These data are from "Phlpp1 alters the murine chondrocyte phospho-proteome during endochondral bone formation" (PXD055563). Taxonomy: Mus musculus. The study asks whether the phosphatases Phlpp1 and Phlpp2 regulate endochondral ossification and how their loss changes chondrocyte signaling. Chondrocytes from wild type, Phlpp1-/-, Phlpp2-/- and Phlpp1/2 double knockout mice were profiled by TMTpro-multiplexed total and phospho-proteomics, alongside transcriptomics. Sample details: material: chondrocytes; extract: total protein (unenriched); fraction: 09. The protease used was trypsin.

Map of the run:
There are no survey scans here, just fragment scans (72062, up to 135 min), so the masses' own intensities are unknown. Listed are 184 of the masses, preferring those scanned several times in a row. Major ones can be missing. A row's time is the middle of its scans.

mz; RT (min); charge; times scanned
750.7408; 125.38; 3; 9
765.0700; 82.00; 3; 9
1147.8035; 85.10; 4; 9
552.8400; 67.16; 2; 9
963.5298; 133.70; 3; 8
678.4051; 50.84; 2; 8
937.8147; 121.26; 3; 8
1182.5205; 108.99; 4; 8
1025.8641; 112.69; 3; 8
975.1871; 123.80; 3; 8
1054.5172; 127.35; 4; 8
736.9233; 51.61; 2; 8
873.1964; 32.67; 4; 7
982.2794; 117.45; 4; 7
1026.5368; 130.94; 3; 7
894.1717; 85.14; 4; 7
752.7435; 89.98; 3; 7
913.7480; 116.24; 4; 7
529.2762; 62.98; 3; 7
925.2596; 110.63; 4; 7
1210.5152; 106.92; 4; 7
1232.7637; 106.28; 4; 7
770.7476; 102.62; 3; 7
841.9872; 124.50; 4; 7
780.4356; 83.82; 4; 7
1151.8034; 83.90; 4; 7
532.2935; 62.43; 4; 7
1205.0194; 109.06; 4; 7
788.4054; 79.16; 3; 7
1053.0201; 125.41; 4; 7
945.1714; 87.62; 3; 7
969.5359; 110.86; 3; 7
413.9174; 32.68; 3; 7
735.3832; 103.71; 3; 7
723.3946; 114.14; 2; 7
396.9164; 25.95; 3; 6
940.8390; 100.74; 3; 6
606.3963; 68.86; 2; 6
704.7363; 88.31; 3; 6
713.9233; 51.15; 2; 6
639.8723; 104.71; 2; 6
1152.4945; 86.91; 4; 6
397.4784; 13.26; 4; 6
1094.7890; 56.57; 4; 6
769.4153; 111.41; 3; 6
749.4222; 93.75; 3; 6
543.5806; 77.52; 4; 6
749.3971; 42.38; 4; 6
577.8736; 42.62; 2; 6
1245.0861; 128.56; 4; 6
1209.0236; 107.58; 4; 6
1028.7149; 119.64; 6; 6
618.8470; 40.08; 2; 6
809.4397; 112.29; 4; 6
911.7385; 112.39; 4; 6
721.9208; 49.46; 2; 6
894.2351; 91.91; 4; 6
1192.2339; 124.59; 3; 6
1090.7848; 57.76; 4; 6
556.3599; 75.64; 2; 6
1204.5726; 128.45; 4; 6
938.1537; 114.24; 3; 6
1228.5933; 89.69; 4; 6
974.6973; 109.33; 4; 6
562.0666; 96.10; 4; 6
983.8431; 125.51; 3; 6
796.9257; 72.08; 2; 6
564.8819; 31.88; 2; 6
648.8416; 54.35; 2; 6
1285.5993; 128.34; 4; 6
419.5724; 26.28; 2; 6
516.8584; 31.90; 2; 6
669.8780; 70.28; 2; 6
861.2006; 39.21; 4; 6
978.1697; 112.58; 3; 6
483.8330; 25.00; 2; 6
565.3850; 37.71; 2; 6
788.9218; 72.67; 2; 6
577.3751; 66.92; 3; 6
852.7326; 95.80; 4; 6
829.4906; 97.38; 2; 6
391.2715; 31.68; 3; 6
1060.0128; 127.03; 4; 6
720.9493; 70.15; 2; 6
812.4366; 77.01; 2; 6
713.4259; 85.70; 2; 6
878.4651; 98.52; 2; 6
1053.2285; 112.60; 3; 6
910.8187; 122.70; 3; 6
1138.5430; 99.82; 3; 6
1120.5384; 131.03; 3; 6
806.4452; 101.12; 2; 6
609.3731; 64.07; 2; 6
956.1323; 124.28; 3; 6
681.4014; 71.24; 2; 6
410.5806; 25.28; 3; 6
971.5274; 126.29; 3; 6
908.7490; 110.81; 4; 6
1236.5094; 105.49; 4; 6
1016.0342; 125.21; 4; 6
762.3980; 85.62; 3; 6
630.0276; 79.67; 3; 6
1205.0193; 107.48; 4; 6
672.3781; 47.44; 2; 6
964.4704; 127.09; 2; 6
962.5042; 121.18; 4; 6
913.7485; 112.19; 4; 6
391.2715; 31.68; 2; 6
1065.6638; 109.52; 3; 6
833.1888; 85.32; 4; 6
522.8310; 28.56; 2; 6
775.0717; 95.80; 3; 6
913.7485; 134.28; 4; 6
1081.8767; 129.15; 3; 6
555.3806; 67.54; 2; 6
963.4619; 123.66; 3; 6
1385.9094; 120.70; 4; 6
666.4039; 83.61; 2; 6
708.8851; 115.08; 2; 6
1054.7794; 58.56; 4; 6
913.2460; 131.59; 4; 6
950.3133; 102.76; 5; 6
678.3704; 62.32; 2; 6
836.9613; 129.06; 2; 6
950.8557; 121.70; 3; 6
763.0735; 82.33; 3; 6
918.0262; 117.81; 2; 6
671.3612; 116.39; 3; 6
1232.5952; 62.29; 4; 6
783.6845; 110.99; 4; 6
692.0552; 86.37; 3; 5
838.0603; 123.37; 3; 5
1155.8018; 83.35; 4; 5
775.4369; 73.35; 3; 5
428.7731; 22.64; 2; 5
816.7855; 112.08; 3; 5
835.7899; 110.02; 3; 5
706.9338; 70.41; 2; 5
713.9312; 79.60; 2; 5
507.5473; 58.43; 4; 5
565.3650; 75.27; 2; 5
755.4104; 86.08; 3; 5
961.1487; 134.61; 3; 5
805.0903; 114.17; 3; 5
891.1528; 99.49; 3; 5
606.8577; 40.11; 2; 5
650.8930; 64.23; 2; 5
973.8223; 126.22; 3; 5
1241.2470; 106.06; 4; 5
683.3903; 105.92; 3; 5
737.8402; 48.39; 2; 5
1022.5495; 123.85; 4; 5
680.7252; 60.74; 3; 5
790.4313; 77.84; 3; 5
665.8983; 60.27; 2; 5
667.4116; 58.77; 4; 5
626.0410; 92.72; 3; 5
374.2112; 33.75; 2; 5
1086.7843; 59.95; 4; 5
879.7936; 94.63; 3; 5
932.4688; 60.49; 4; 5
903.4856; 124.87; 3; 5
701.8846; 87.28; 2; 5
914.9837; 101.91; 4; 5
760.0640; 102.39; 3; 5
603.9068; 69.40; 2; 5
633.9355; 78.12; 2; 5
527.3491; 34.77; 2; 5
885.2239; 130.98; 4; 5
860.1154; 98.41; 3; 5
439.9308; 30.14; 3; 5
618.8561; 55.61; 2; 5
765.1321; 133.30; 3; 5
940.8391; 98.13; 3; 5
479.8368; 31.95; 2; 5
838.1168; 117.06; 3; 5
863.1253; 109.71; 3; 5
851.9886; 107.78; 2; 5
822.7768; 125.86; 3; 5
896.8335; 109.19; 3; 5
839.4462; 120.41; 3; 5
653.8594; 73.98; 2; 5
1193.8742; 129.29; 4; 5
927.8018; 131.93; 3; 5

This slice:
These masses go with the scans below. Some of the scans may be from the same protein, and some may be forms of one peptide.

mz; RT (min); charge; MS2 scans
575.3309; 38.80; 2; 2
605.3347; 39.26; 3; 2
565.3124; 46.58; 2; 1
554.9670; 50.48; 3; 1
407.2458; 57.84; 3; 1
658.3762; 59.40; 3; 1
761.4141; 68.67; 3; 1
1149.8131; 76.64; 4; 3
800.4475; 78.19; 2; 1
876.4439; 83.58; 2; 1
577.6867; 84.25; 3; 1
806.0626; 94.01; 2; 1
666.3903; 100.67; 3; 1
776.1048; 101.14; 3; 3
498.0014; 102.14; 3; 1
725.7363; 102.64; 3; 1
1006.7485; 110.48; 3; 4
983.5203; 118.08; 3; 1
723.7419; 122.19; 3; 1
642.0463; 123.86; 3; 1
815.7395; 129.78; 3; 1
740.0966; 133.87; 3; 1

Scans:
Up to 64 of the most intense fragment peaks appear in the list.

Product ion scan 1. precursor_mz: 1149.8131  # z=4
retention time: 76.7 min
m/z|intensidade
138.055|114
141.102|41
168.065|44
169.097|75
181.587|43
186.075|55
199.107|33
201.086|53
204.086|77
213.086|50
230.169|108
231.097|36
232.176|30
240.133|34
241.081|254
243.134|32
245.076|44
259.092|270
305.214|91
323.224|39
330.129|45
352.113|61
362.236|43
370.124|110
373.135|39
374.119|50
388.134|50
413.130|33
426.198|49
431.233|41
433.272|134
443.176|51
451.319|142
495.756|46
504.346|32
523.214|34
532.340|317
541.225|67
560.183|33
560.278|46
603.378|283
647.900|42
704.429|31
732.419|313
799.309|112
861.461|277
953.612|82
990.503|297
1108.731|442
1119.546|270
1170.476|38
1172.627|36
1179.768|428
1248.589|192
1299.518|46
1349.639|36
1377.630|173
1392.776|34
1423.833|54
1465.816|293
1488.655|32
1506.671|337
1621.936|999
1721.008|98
Putative peptide: [TMTpro]-GAVAEEEEEEEPAAGEDEELEEEAVPTEDAPQK[TMTpro]K[TMTpro] - 99%
From: Small subunit processome component 20 homolog (Utp20, Q5XG71)
Peak labels:
451.319	y1+
1108.731	y4+
1179.768	y5+
647.900	y6++
1423.833	y7+
1621.936	y9+
1721.008	y10+
362.236	b1+
433.272	b2+
532.340	b3+
603.378	b4+
732.419	b5+
861.461	b6+
990.503	b7+
1119.546	b8+
1248.589	b9+
1377.630	b10+
1506.671	b11+
1488.655	b11-H2O+
504.346	a3+
704.429	a5+
1349.639	a10+
141.102	internal PA-CO
169.097	internal PA
199.107	internal PT
201.086	internal AE
213.086	internal TE-H2O
231.097	internal TE
240.133	internal PAA
241.081	internal EE-H2O
243.134	internal EL
245.076	internal ED
259.092	internal EE
330.129	internal AEE
370.124	internal EEE-H2O
373.135	internal AGED
374.119	internal EDE
388.134	internal EEE
426.198	internal PAAGE
443.176	internal PTED
541.225	internal PAAGED
305.214	tag ion

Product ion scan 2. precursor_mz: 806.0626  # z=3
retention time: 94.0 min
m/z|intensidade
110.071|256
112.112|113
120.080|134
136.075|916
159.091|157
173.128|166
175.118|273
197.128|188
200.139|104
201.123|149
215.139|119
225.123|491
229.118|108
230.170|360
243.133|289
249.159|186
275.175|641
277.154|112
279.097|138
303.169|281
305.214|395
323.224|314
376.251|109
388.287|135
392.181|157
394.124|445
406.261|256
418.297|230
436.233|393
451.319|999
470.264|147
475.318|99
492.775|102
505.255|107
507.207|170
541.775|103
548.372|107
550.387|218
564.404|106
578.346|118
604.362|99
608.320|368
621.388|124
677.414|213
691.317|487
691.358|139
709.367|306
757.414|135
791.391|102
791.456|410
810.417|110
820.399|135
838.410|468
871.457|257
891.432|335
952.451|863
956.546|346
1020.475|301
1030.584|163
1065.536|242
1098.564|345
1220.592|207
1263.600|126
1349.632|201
Putative peptide: [TMTpro]-SSETENIESLETVGEC[Carbamidomethyl]LGR selected as M+2 - 99%
From: Nestin (Nes, Q6P5H2)
Peak labels:
175.118	y1+
505.255	y4+
691.317	y6+
891.432	y8+
1020.475	y9+
1220.592	y11+
1349.632	y12+
608.320	b3+
709.367	b4+
838.410	b5+
952.451	b6+
1065.536	b7+
691.358	b4-H2O+
820.399	b5-H2O+
1263.600	b9-H2O+
810.417	a5+
305.214	tag ion

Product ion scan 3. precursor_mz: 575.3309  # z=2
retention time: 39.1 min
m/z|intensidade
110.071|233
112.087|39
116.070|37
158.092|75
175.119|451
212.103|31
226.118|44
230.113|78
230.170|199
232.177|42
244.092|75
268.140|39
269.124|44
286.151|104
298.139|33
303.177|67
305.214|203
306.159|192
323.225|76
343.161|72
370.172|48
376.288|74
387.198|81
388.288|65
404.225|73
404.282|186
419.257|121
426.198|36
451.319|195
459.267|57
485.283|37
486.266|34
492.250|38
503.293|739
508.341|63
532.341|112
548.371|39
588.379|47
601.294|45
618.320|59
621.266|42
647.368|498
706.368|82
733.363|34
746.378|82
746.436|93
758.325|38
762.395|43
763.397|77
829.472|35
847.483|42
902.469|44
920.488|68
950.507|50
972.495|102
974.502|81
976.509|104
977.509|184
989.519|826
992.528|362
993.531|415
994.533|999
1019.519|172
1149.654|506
Putative peptide: [TMTpro]-VQDVTQR - 99%
From: Nestin (Nes, Q6P5H2)
Peak labels:
175.119	y1+
303.177	y2+
404.225	y3+
503.293	y4+
618.320	y5+
746.378	y6+
404.282	b1+
532.341	b2+
647.368	b3+
746.436	b4+
847.483	b5+
158.092	y1-NH3+
286.151	y2-NH3+
387.198	y3-NH3+
485.283	y4-H2O+
486.266	y4-NH3+
601.294	y5-NH3+
829.472	b5-H2O+
376.288	a1+
1149.654	parent+
343.161	internal QDV
112.087	immonium R-NH3
305.214	tag ion

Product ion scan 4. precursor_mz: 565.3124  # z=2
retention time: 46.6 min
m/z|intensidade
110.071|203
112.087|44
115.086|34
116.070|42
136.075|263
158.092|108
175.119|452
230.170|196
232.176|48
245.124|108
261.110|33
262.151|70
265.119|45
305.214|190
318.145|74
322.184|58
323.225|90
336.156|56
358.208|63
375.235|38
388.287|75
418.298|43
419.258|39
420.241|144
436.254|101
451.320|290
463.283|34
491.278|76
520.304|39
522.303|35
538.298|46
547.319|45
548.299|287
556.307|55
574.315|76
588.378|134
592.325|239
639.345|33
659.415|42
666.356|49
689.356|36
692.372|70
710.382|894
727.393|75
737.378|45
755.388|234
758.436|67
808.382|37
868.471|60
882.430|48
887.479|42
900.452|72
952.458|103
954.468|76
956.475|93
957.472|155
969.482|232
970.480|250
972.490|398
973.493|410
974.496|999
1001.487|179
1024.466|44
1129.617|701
Putative peptide: [TMTpro]-DATYLSR - 99%
From: Small subunit processome component 20 homolog (Utp20, Q5XG71)
Peak labels:
175.119	y1+
262.151	y2+
375.235	y3+
538.298	y4+
639.345	y5+
710.382	y6+
420.241	b1+
491.278	b2+
592.325	b3+
755.388	b4+
868.471	b5+
158.092	y1-NH3+
245.124	y2-NH3+
358.208	y3-NH3+
692.372	y6-H2O+
574.315	b3-H2O+
737.378	b4-H2O+
463.283	a2+
727.393	a4+
556.307	parent-H2O++
1129.617	parent+
318.145	internal ATY-H2O
336.156	internal ATY
112.087	immonium R-NH3
136.075	immonium Y
305.214	tag ion

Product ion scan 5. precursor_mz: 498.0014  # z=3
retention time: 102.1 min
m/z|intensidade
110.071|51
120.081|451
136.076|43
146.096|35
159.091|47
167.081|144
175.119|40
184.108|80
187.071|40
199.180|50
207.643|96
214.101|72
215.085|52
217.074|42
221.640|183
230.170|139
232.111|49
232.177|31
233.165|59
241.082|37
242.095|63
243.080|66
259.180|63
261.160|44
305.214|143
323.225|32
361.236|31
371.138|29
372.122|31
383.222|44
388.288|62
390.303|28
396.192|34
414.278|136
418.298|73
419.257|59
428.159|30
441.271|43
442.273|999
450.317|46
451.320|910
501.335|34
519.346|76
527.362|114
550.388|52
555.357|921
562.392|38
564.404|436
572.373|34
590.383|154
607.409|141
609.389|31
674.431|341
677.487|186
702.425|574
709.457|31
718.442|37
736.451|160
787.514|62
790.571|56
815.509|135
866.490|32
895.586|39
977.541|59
Putative peptide: [TMTpro]-HLFLLLK[TMTpro] - 99%
From: Small subunit processome component 20 homolog (Utp20, Q5XG71)
Peak labels:
451.320	y1+
564.404	y2+
677.487	y3+
790.571	y4+
442.273	b1+
221.640	b1++
555.357	b2+
702.425	b3+
815.509	b4+
414.278	a1+
527.362	a2+
674.431	a3+
787.514	a4+
233.165	internal LF-CO
261.160	internal LF
110.071	immonium H
120.081	immonium F
305.214	tag ion

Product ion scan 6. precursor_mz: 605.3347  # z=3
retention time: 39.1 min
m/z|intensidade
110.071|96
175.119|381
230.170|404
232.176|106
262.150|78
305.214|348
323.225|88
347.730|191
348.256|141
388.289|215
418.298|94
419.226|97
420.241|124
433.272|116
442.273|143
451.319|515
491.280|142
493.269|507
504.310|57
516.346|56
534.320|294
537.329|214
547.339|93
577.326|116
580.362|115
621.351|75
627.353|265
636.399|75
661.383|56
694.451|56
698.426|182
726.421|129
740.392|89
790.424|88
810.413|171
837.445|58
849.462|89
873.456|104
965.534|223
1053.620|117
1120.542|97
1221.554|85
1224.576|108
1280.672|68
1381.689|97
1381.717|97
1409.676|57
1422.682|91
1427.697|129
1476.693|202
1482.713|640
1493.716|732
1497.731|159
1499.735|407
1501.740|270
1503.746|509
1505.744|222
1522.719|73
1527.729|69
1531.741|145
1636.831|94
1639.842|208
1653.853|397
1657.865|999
Putative peptide: [TMTpro]-LENESQDSRK[TMTpro] - 90%
From: Nestin (Nes, Q6P5H2)
Peak labels:
451.319	y1+
694.451	y3+
347.730	y3++
418.298	b1+
547.339	b2+
661.383	b3+
790.424	b4+
1120.542	b7+
305.214	tag ion

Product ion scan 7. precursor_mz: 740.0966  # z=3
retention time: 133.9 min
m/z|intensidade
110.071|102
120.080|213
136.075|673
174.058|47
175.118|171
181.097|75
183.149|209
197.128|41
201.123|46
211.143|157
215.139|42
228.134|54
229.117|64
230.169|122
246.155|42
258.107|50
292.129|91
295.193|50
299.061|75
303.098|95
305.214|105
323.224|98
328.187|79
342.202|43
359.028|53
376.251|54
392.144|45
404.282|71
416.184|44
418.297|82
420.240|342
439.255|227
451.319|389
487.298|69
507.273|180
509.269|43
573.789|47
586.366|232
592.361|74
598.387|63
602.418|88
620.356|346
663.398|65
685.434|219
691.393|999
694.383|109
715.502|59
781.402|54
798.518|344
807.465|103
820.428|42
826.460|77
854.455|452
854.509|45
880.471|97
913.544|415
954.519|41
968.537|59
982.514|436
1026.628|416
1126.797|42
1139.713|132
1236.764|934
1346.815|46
Putative peptide: [TMTpro]-N[Deamidated]SLAYQPLLDLVVQLAR - 99%
From: Small subunit processome component 20 homolog (Utp20, Q5XG71)
Peak labels:
175.118	y1+
246.155	y2+
487.298	y4+
586.366	y5+
685.434	y6+
798.518	y7+
913.544	y8+
1026.628	y9+
1139.713	y10+
1236.764	y11+
420.240	b1+
507.273	b2+
620.356	b3+
691.393	b4+
854.455	b5+
982.514	b6+
1346.815	y12-H2O+
592.361	a3+
663.398	a4+
826.460	a5+
954.519	a6+
183.149	internal PL-CO
201.123	internal SL
211.143	internal PL
228.134	internal VQ
229.117	internal LD
292.129	internal YQ
328.187	internal DLV
342.202	internal LLD
439.255	internal PLLD
136.075	immonium Y
305.214	tag ion

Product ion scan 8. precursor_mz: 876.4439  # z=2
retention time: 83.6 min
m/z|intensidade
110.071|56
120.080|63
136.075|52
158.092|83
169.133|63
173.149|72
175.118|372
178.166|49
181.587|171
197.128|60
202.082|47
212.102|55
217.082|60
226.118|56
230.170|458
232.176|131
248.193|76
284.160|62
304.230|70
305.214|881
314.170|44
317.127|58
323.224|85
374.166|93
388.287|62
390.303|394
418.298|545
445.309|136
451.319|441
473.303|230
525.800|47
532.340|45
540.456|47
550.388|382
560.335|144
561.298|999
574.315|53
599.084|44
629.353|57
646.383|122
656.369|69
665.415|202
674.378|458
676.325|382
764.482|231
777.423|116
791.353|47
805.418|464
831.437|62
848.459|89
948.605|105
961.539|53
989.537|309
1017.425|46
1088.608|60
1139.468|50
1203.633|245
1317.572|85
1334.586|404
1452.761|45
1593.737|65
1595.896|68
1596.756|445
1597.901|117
Putative peptide: [TMTpro]-LPVSMEDDGLSER - 90%
From: Small subunit processome component 20 homolog (Utp20, Q5XG71)
Peak labels:
175.118	y1+
561.298	y5+
676.325	y6+
791.353	y7+
1334.586	y12+
418.298	b1+
961.539	b6+
158.092	y1-NH3+
374.166	y3-NH3+
1317.572	y12-NH3+
390.303	a1+
284.160	internal PVS
305.214	tag ion

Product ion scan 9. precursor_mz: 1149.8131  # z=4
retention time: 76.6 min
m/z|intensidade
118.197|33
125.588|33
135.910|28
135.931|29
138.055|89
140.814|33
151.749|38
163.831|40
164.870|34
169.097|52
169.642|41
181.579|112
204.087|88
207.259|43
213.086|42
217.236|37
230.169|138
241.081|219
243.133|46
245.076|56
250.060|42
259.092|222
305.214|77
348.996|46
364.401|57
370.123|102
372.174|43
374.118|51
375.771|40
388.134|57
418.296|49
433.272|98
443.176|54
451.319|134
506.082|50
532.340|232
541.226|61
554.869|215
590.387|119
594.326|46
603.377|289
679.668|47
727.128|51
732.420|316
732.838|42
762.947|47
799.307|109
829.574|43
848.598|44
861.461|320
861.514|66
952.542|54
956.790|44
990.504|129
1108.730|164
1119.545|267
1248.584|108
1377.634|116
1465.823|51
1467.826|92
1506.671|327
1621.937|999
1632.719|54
The same precursor as scan 1 and at about the same time. The peaks in common include that scan's b7+, b8+, b9+, b10+, b11+, y1+, y4+ and y9+.
Putative peptide: [TMTpro]-GAVAEEEEEEEPAAGEDEELEEEAVPTEDAPQK[TMTpro]K[TMTpro] - 90%
From: Small subunit processome component 20 homolog (Utp20, Q5XG71)
Peak labels:
451.319	y1+
1108.730	y4+
554.869	y4++
590.387	y5++
762.947	y8++
1621.937	y9+
433.272	b2+
532.340	b3+
603.377	b4+
732.420	b5+
861.461	b6+
990.504	b7+
1119.545	b8+
1248.584	b9+
1377.634	b10+
1506.671	b11+
952.542	y12-NH3++
169.097	internal PA
241.081	internal EE-H2O
243.133	internal EL
245.076	internal ED
259.092	internal EE
370.123	internal EEE-H2O
372.174	internal EEL
374.118	internal EDE
388.134	internal EEE
443.176	internal PTED
541.226	internal PAAGED
305.214	tag ion

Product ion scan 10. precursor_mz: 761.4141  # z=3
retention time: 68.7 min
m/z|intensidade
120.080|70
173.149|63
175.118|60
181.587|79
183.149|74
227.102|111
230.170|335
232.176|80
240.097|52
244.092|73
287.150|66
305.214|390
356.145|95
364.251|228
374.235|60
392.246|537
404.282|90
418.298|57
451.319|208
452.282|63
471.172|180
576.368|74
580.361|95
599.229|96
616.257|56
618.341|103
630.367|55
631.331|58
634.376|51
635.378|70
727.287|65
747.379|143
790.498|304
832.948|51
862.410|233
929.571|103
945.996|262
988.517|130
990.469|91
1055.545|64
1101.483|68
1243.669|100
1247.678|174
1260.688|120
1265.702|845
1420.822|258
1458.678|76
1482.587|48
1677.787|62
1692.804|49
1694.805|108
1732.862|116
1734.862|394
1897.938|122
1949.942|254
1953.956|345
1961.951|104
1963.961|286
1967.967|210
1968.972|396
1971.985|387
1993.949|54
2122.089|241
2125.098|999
Putative peptide: [TMTpro]-SPEEDQQAFRPLEK[TMTpro] - 99%
From: Nestin (Nes, Q6P5H2)
Peak labels:
451.319	y1+
580.361	y2+
790.498	y4+
1420.822	y9+
832.948	y11++
945.996	y13++
392.246	b1+
618.341	b3+
747.379	b4+
862.410	b5+
990.469	b6+
929.571	y5-NH3+
364.251	a1+
356.145	internal PEE
471.172	internal PEED
599.229	internal PEEDQ
727.287	internal PEEDQQ
120.080	immonium F
305.214	tag ion

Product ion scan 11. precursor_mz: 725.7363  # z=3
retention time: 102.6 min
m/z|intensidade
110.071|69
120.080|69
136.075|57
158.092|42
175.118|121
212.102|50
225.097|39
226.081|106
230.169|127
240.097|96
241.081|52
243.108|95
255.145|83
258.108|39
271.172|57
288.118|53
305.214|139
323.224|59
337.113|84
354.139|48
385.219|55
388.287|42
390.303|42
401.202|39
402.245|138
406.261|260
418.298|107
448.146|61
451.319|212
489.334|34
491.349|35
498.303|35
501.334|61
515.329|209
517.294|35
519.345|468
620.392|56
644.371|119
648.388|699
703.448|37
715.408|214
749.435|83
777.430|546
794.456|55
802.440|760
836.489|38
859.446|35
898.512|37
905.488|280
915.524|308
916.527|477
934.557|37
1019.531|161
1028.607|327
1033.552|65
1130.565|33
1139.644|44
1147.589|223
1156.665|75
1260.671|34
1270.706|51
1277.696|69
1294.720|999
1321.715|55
Putative peptide: [TMTpro]-TLEEQNQLLSAELGGLR - 99%
From: Nestin (Nes, Q6P5H2)
Peak labels:
175.118	y1+
402.245	y4+
515.329	y5+
644.371	y6+
715.408	y7+
802.440	y8+
915.524	y9+
1028.607	y10+
1156.665	y11+
1270.706	y12+
406.261	b1+
519.345	b2+
648.388	b3+
777.430	b4+
905.488	b5+
1019.531	b6+
1147.589	b7+
1260.671	b8+
158.092	y1-NH3+
271.172	y2-NH3+
385.219	y4-NH3+
498.303	y5-NH3+
1139.644	y11-NH3+
501.334	b2-H2O+
1130.565	b7-NH3+
491.349	a2+
620.392	a3+
749.435	a4+
240.097	internal EQ-H2O
243.108	internal QN
258.108	internal EQ
288.118	internal SAE
401.202	internal LSAE
305.214	tag ion

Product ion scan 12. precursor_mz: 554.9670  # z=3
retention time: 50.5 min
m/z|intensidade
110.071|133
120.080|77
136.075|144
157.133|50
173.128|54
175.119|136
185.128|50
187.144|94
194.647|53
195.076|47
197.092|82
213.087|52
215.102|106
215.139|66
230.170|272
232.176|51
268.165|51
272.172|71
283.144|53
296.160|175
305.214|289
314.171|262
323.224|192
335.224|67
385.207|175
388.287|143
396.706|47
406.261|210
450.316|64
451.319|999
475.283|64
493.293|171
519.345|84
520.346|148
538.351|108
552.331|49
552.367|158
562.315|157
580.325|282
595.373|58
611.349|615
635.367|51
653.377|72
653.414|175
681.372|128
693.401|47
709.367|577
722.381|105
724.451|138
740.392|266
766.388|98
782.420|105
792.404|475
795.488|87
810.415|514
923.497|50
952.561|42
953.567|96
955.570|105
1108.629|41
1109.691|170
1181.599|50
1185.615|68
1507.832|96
Putative peptide: [TMTpro]-TSSETLEC[Carbamidomethyl]K[TMTpro] - 99%
From: Nestin (Nes, Q6P5H2)
Peak labels:
451.319	y1+
611.349	y2+
740.392	y3+
406.261	b1+
493.293	b2+
580.325	b3+
709.367	b4+
810.415	b5+
923.497	b6+
722.381	y3-H2O+
475.283	b2-H2O+
562.315	b3-H2O+
792.404	b5-H2O+
552.331	a3+
681.372	a4+
782.420	a5+
187.144	internal TL-CO
215.139	internal TL
305.214	tag ion

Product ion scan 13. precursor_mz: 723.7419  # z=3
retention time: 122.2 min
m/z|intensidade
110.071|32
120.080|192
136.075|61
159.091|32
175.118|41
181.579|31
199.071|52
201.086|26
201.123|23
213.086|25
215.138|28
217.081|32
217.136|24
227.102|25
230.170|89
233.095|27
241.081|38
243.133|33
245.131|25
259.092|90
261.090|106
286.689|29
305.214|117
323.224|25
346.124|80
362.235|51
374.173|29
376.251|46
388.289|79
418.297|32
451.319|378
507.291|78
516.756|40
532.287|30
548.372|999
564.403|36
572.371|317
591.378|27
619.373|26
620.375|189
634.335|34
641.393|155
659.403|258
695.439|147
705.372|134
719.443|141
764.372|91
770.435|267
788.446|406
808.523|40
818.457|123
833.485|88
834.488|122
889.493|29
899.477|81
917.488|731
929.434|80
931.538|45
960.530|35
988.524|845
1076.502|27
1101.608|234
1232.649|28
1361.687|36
Putative peptide: [TMTpro]-GPLSEEALMELFPK[TMTpro] - 99%
From: Small subunit processome component 20 homolog (Utp20, Q5XG71)
Peak labels:
451.319	y1+
548.372	y2+
695.439	y3+
808.523	y4+
362.235	b1+
572.371	b3+
659.403	b4+
788.446	b5+
917.488	b6+
988.524	b7+
1101.608	b8+
1232.649	b9+
1361.687	b10+
641.393	b4-H2O+
770.435	b5-H2O+
899.477	b6-H2O+
889.493	a6+
960.530	a7+
199.071	internal SE-H2O
201.086	internal EA
201.123	internal LS
215.138	internal EL-CO
217.081	internal SE
217.136	internal LM-CO
233.095	internal ME-CO
241.081	internal EE-H2O
243.133	internal EL
245.131	internal LM
259.092	internal EE
261.090	internal ME
346.124	internal SEE
374.173	internal LME
120.080	immonium F
305.214	tag ion

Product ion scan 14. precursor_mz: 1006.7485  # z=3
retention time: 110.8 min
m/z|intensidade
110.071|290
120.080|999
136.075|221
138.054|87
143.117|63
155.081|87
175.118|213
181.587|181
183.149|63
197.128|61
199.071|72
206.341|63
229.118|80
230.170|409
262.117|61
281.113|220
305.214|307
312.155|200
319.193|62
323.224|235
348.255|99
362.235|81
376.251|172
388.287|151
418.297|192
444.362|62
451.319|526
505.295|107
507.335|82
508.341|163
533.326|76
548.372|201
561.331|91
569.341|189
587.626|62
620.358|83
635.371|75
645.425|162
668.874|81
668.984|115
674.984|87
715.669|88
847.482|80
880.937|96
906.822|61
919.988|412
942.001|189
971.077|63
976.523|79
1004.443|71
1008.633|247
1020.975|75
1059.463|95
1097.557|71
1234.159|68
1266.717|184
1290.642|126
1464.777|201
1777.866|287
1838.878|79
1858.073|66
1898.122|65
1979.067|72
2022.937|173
Putative peptide: not identified

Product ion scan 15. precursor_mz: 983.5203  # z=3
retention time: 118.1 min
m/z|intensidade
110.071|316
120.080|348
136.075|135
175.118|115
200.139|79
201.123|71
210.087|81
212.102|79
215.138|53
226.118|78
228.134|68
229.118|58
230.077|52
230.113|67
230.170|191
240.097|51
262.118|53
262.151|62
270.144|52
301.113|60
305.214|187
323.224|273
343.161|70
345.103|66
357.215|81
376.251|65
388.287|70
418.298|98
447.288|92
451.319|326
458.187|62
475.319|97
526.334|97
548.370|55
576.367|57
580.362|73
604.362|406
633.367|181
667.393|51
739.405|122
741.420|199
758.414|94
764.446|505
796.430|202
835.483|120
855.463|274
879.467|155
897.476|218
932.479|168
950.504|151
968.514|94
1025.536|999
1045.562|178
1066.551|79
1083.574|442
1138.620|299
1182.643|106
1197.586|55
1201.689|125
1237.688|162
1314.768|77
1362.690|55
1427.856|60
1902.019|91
Putative peptide: [TMTpro]-AAWYTAGIVGGLSTVAMC[Carbamidomethyl]APSEK[TMTpro] - 98%
From: Growth hormone-inducible transmembrane protein (Ghitm, Q91VC9)
Peak labels:
451.319	y1+
580.362	y2+
667.393	y3+
764.446	y4+
835.483	y5+
1197.586	y8+
376.251	b1+
447.288	b2+
633.367	b3+
796.430	b4+
897.476	b5+
968.514	b6+
1025.536	b7+
1138.620	b8+
1237.688	b9+
879.467	b5-H2O+
950.504	b6-H2O+
201.123	internal LS
212.102	internal TAG-H2O
228.134	internal GGL
230.113	internal TAG
136.075	immonium Y
305.214	tag ion

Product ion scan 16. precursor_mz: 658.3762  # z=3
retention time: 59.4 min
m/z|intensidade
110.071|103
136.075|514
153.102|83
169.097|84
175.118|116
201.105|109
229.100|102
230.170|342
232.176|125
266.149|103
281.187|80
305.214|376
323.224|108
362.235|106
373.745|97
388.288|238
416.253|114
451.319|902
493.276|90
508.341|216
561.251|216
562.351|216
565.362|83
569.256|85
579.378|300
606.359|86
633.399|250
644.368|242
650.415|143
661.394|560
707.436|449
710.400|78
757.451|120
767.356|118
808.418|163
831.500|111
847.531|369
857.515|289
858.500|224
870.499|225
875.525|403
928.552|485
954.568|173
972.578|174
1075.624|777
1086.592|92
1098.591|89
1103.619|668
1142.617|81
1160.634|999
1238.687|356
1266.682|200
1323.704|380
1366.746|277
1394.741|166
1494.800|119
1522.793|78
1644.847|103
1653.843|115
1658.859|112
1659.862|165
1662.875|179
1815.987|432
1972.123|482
Putative peptide: [TMTpro]-RAEITPMYGAQK[TMTpro] - 99%
From: Growth hormone-inducible transmembrane protein (Ghitm, Q91VC9)
Peak labels:
451.319	y1+
579.378	y2+
650.415	y3+
707.436	y4+
870.499	y5+
1098.591	y7+
661.394	b3+
875.525	b5+
972.578	b6+
1103.619	b7+
1266.682	b8+
1323.704	b9+
1394.741	b10+
1522.793	b11+
562.351	y2-NH3+
1494.800	y11-H2O+
644.368	b3-NH3+
757.451	b4-NH3+
857.515	b5-H2O+
858.500	b5-NH3+
954.568	b6-H2O+
1086.592	b7-NH3+
633.399	a3+
847.531	a5+
1075.624	a7+
1238.687	a8+
1366.746	a10+
201.105	internal PM-CO
229.100	internal PM
136.075	immonium Y
305.214	tag ion

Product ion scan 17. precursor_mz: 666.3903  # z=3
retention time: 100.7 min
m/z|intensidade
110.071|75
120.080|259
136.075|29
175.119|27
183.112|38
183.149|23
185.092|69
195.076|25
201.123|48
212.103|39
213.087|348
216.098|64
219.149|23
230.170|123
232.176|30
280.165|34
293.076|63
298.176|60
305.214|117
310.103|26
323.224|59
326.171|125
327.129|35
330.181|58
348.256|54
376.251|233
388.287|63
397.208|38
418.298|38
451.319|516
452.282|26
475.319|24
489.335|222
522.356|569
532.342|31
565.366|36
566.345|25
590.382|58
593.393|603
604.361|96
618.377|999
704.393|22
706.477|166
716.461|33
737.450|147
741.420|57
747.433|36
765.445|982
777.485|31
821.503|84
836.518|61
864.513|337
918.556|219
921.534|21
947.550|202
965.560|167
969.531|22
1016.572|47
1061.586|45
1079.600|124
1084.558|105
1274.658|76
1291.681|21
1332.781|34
Putative peptide: [TMTpro]-ALEFVTNPDIAAK[TMTpro] - 99%
From: Small subunit processome component 20 homolog (Utp20, Q5XG71)
Peak labels:
451.319	y1+
522.356	y2+
593.393	y3+
706.477	y4+
821.503	y5+
918.556	y6+
376.251	b1+
489.335	b2+
618.377	b3+
765.445	b4+
864.513	b5+
965.560	b6+
1079.600	b7+
1291.681	b9+
747.433	b4-H2O+
947.550	b6-H2O+
1061.586	b7-H2O+
1274.658	b9-NH3+
348.256	a1+
590.382	a3+
737.450	a4+
836.518	a5+
183.112	internal VT-H2O
185.092	internal PD-CO
201.123	internal VT
212.103	internal NP
213.087	internal PD
216.098	internal TN
326.171	internal PDI
327.129	internal NPD
397.208	internal PDIA
120.080	immonium F
305.214	tag ion

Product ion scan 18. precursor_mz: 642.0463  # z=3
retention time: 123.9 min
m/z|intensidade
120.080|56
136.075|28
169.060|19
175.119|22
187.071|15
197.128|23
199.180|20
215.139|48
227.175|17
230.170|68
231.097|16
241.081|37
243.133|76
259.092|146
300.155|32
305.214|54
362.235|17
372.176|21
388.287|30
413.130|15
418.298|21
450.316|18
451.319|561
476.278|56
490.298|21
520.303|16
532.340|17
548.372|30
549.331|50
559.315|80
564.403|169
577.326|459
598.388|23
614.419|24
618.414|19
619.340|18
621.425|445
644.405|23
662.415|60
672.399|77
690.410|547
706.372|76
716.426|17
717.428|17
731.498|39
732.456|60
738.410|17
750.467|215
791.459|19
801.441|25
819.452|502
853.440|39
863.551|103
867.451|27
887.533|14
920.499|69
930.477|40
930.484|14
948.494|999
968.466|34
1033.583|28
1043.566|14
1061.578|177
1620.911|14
Putative peptide: [TMTpro]-GNTLEEILEGLK[TMTpro] - 99%
From: Serine protease inhibitor A3N (Serpina3n, Q91WP6) (or a close relative)
Peak labels:
451.319	y1+
564.403	y2+
621.425	y3+
750.467	y4+
863.551	y5+
362.235	b1+
476.278	b2+
577.326	b3+
690.410	b4+
819.452	b5+
948.494	b6+
1061.578	b7+
732.456	y4-H2O+
559.315	b3-H2O+
672.399	b4-H2O+
801.441	b5-H2O+
930.484	b6-H2O+
1043.566	b7-H2O+
549.331	a3+
662.415	a4+
791.459	a5+
920.499	a6+
1033.583	a7+
169.060	internal EG-H2O
187.071	internal EG
197.128	internal TL-H2O
199.180	internal IL-CO
215.139	internal TL
227.175	internal IL
231.097	internal EE-CO
241.081	internal EE-H2O
243.133	internal LE
259.092	internal EE
300.155	internal LEG
372.176	internal LEE
305.214	tag ion

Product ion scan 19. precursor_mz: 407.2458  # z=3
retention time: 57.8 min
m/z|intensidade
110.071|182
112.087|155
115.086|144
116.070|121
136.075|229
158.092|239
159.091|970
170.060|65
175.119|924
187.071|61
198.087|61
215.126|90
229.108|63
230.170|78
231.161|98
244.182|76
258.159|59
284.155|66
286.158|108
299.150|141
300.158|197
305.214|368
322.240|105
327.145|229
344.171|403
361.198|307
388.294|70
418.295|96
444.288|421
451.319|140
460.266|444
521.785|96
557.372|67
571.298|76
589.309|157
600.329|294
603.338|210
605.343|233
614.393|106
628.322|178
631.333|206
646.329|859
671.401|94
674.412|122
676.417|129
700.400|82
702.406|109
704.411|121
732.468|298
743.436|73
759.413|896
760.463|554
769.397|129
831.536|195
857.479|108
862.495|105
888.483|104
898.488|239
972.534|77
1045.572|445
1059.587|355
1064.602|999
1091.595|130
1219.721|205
Putative peptide: [TMTpro]-RLGEVWR - 99%
From: Nestin (Nes, Q6P5H2)
Peak labels:
175.119	y1+
361.198	y2+
460.266	y3+
589.309	y4+
646.329	y5+
759.413	y6+
231.161	b1++
760.463	b4+
158.092	y1-NH3+
344.171	y2-NH3+
571.298	y4-H2O+
628.322	y5-H2O+
557.372	b2-NH3+
614.393	b3-NH3+
743.436	b4-NH3+
732.468	a4+
1219.721	parent+
187.071	internal GE
112.087	immonium R-NH3
159.091	immonium W
305.214	tag ion

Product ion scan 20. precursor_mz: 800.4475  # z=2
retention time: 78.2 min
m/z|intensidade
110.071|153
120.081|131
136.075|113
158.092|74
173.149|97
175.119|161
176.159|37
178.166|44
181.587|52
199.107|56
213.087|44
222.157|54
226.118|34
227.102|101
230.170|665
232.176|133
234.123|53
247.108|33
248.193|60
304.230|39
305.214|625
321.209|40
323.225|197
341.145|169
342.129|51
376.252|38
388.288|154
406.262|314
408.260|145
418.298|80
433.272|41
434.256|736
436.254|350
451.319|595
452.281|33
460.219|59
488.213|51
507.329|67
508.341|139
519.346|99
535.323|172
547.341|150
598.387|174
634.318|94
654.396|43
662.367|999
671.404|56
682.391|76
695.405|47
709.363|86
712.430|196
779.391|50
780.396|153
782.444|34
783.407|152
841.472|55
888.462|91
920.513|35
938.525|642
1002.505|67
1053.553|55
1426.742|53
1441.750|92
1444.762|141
Putative peptide: [TMTpro]-EIDPENFK[TMTpro] - 99%
From: Small subunit processome component 20 homolog (Utp20, Q5XG71)
Peak labels:
451.319	y1+
598.387	y2+
712.430	y3+
841.472	y4+
938.525	y5+
1053.553	y6+
434.256	b1+
547.341	b2+
662.367	b3+
888.462	b5+
1002.505	b6+
695.405	y3-NH3+
920.513	y5-H2O+
406.262	a1+
519.346	a2+
199.107	internal PE-CO
213.087	internal DP
227.102	internal PE
341.145	internal PEN
342.129	internal DPE
488.213	internal PENF
120.081	immonium F
305.214	tag ion

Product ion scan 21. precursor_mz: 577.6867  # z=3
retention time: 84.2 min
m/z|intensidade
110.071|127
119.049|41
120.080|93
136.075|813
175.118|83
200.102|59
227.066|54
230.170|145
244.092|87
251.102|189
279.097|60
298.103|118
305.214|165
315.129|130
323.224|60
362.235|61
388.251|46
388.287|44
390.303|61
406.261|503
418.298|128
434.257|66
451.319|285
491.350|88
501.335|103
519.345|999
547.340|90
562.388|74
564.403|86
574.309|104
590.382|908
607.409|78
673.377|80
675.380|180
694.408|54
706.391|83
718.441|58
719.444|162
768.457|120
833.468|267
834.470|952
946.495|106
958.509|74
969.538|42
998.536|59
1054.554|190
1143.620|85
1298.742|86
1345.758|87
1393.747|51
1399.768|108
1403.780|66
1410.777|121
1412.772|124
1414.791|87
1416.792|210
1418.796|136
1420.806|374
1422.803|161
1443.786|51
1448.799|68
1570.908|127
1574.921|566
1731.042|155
Putative peptide: [TMTpro]-IEFLRPGYK[TMTpro] - 98%
From: Small subunit processome component 20 homolog (Utp20, Q5XG71)
Peak labels:
451.319	y1+
768.457	y4+
418.298	b1+
547.340	b2+
694.408	b3+
390.303	a1+
519.345	a2+
1731.042	parent+
120.080	immonium F
136.075	immonium Y
305.214	tag ion

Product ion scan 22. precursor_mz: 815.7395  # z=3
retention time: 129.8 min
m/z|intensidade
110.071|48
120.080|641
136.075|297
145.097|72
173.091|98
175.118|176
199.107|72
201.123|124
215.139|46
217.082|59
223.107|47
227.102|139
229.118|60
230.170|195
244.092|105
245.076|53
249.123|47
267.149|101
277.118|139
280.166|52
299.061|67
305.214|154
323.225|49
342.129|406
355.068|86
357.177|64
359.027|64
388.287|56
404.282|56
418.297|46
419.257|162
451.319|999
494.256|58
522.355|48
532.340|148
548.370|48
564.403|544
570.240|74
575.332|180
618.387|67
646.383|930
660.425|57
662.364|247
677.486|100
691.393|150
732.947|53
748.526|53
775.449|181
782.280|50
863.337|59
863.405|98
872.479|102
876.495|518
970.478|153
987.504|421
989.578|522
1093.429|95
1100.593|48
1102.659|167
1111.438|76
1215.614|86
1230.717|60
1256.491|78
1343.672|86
Putative peptide: TASYDEDVETYFFEALLK[TMTpro] - 90%
From: Small subunit processome component 20 homolog (Utp20, Q5XG71)
Peak labels:
451.319	y1+
564.403	y2+
677.486	y3+
748.526	y4+
173.091	b2+
782.280	b7+
1111.438	b10+
863.337	b8-H2O+
1093.429	b10-H2O+
1256.491	b11-H2O+
145.097	a2+
120.080	immonium F
136.075	immonium Y
305.214	tag ion

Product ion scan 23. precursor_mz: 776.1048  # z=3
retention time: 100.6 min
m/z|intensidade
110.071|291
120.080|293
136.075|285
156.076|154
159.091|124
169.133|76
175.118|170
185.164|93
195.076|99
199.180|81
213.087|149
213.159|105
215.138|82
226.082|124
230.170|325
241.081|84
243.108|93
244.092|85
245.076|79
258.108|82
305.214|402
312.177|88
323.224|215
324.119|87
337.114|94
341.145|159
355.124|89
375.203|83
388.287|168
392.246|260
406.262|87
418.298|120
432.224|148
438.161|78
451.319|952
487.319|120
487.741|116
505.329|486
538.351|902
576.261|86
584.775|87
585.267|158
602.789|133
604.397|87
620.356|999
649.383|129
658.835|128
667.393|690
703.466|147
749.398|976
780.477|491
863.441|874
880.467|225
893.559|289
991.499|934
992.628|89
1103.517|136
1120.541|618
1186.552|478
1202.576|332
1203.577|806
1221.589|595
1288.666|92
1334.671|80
Putative peptide: [TMTpro]-SLDENQETIVLLESK[TMTpro] - 99%
From: Nestin (Nes, Q6P5H2)
Peak labels:
451.319	y1+
538.351	y2+
667.393	y3+
780.477	y4+
893.559	y5+
992.628	y6+
392.246	b1+
505.329	b2+
620.356	b3+
749.398	b4+
863.441	b5+
991.499	b6+
1120.541	b7+
1221.589	b8+
1334.671	b9+
649.383	y3-H2O+
487.319	b2-H2O+
1103.517	b7-NH3+
1203.577	b8-H2O+
185.164	internal IV-CO
213.159	internal IV
215.138	internal TI
226.082	internal EN-H2O
243.108	internal NQ
244.092	internal EN
245.076	internal DE
258.108	internal QE
305.214	tag ion

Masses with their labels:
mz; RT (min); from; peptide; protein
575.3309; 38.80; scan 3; [TMTpro]-VQDVTQR; Nes
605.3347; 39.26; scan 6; [TMTpro]-LENESQDSRK[TMTpro]; Nes
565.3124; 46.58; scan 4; [TMTpro]-DATYLSR; Utp20
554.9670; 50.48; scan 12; [TMTpro]-TSSETLEC[Carbamidomethyl]K[TMTpro]; Nes
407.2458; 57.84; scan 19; [TMTpro]-RLGEVWR; Nes
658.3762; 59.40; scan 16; [TMTpro]-RAEITPMYGAQK[TMTpro]; Ghitm
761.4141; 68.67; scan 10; [TMTpro]-SPEEDQQAFRPLEK[TMTpro]; Nes
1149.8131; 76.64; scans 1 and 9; [TMTpro]-GAVAEEEEEEEPAAGEDEELEEEAVPTEDAPQK[TMTpro]K[TMTpro]; Utp20
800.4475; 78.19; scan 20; [TMTpro]-EIDPENFK[TMTpro]; Utp20
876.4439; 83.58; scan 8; [TMTpro]-LPVSMEDDGLSER; Utp20
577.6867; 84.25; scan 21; [TMTpro]-IEFLRPGYK[TMTpro]; Utp20
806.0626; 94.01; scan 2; [TMTpro]-SSETENIESLETVGEC[Carbamidomethyl]LGR selected as M+2; Nes
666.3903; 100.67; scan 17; [TMTpro]-ALEFVTNPDIAAK[TMTpro]; Utp20
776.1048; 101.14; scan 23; [TMTpro]-SLDENQETIVLLESK[TMTpro]; Nes
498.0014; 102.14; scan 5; [TMTpro]-HLFLLLK[TMTpro]; Utp20
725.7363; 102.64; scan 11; [TMTpro]-TLEEQNQLLSAELGGLR; Nes
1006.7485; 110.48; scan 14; unassigned; -
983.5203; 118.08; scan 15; [TMTpro]-AAWYTAGIVGGLSTVAMC[Carbamidomethyl]APSEK[TMTpro]; Ghitm
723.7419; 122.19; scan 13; [TMTpro]-GPLSEEALMELFPK[TMTpro]; Utp20
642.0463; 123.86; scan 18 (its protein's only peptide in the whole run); [TMTpro]-GNTLEEILEGLK[TMTpro]; Serpina3n (or a close relative) (rests on one peptide)
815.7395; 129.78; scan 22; TASYDEDVETYFFEALLK[TMTpro]; Utp20
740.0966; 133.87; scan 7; [TMTpro]-N[Deamidated]SLAYQPLLDLVVQLAR; Utp20

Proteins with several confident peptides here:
- Scans 1, 4, 5, 7, 8, 9, 13, 17, 20, 21 and 22: 10 peptides of Small subunit processome component 20 homolog (Utp20, Q5XG71). These scans cover residues 37-54, 100-116, 511-517, 620-633, 660-672, 873-906, 2158-2164, 2413-2420, 2735-2747 and 2764-2772 of its 2788 residues.
- Scans 2, 3, 6, 10, 11, 12, 19 and 23: 8 peptides of Nestin (Nes, Q6P5H2). These scans cover residues 28-44, 182-188, 688-701, 841-855, 1000-1009, 1106-1124, 1417-1425 and 1698-1704 of its 1864 residues.
- Scans 15 and 16: 2 peptides of Growth hormone-inducible transmembrane protein (Ghitm, Q91VC9). These scans cover residues 219-241 and 302-313 of its 346 residues.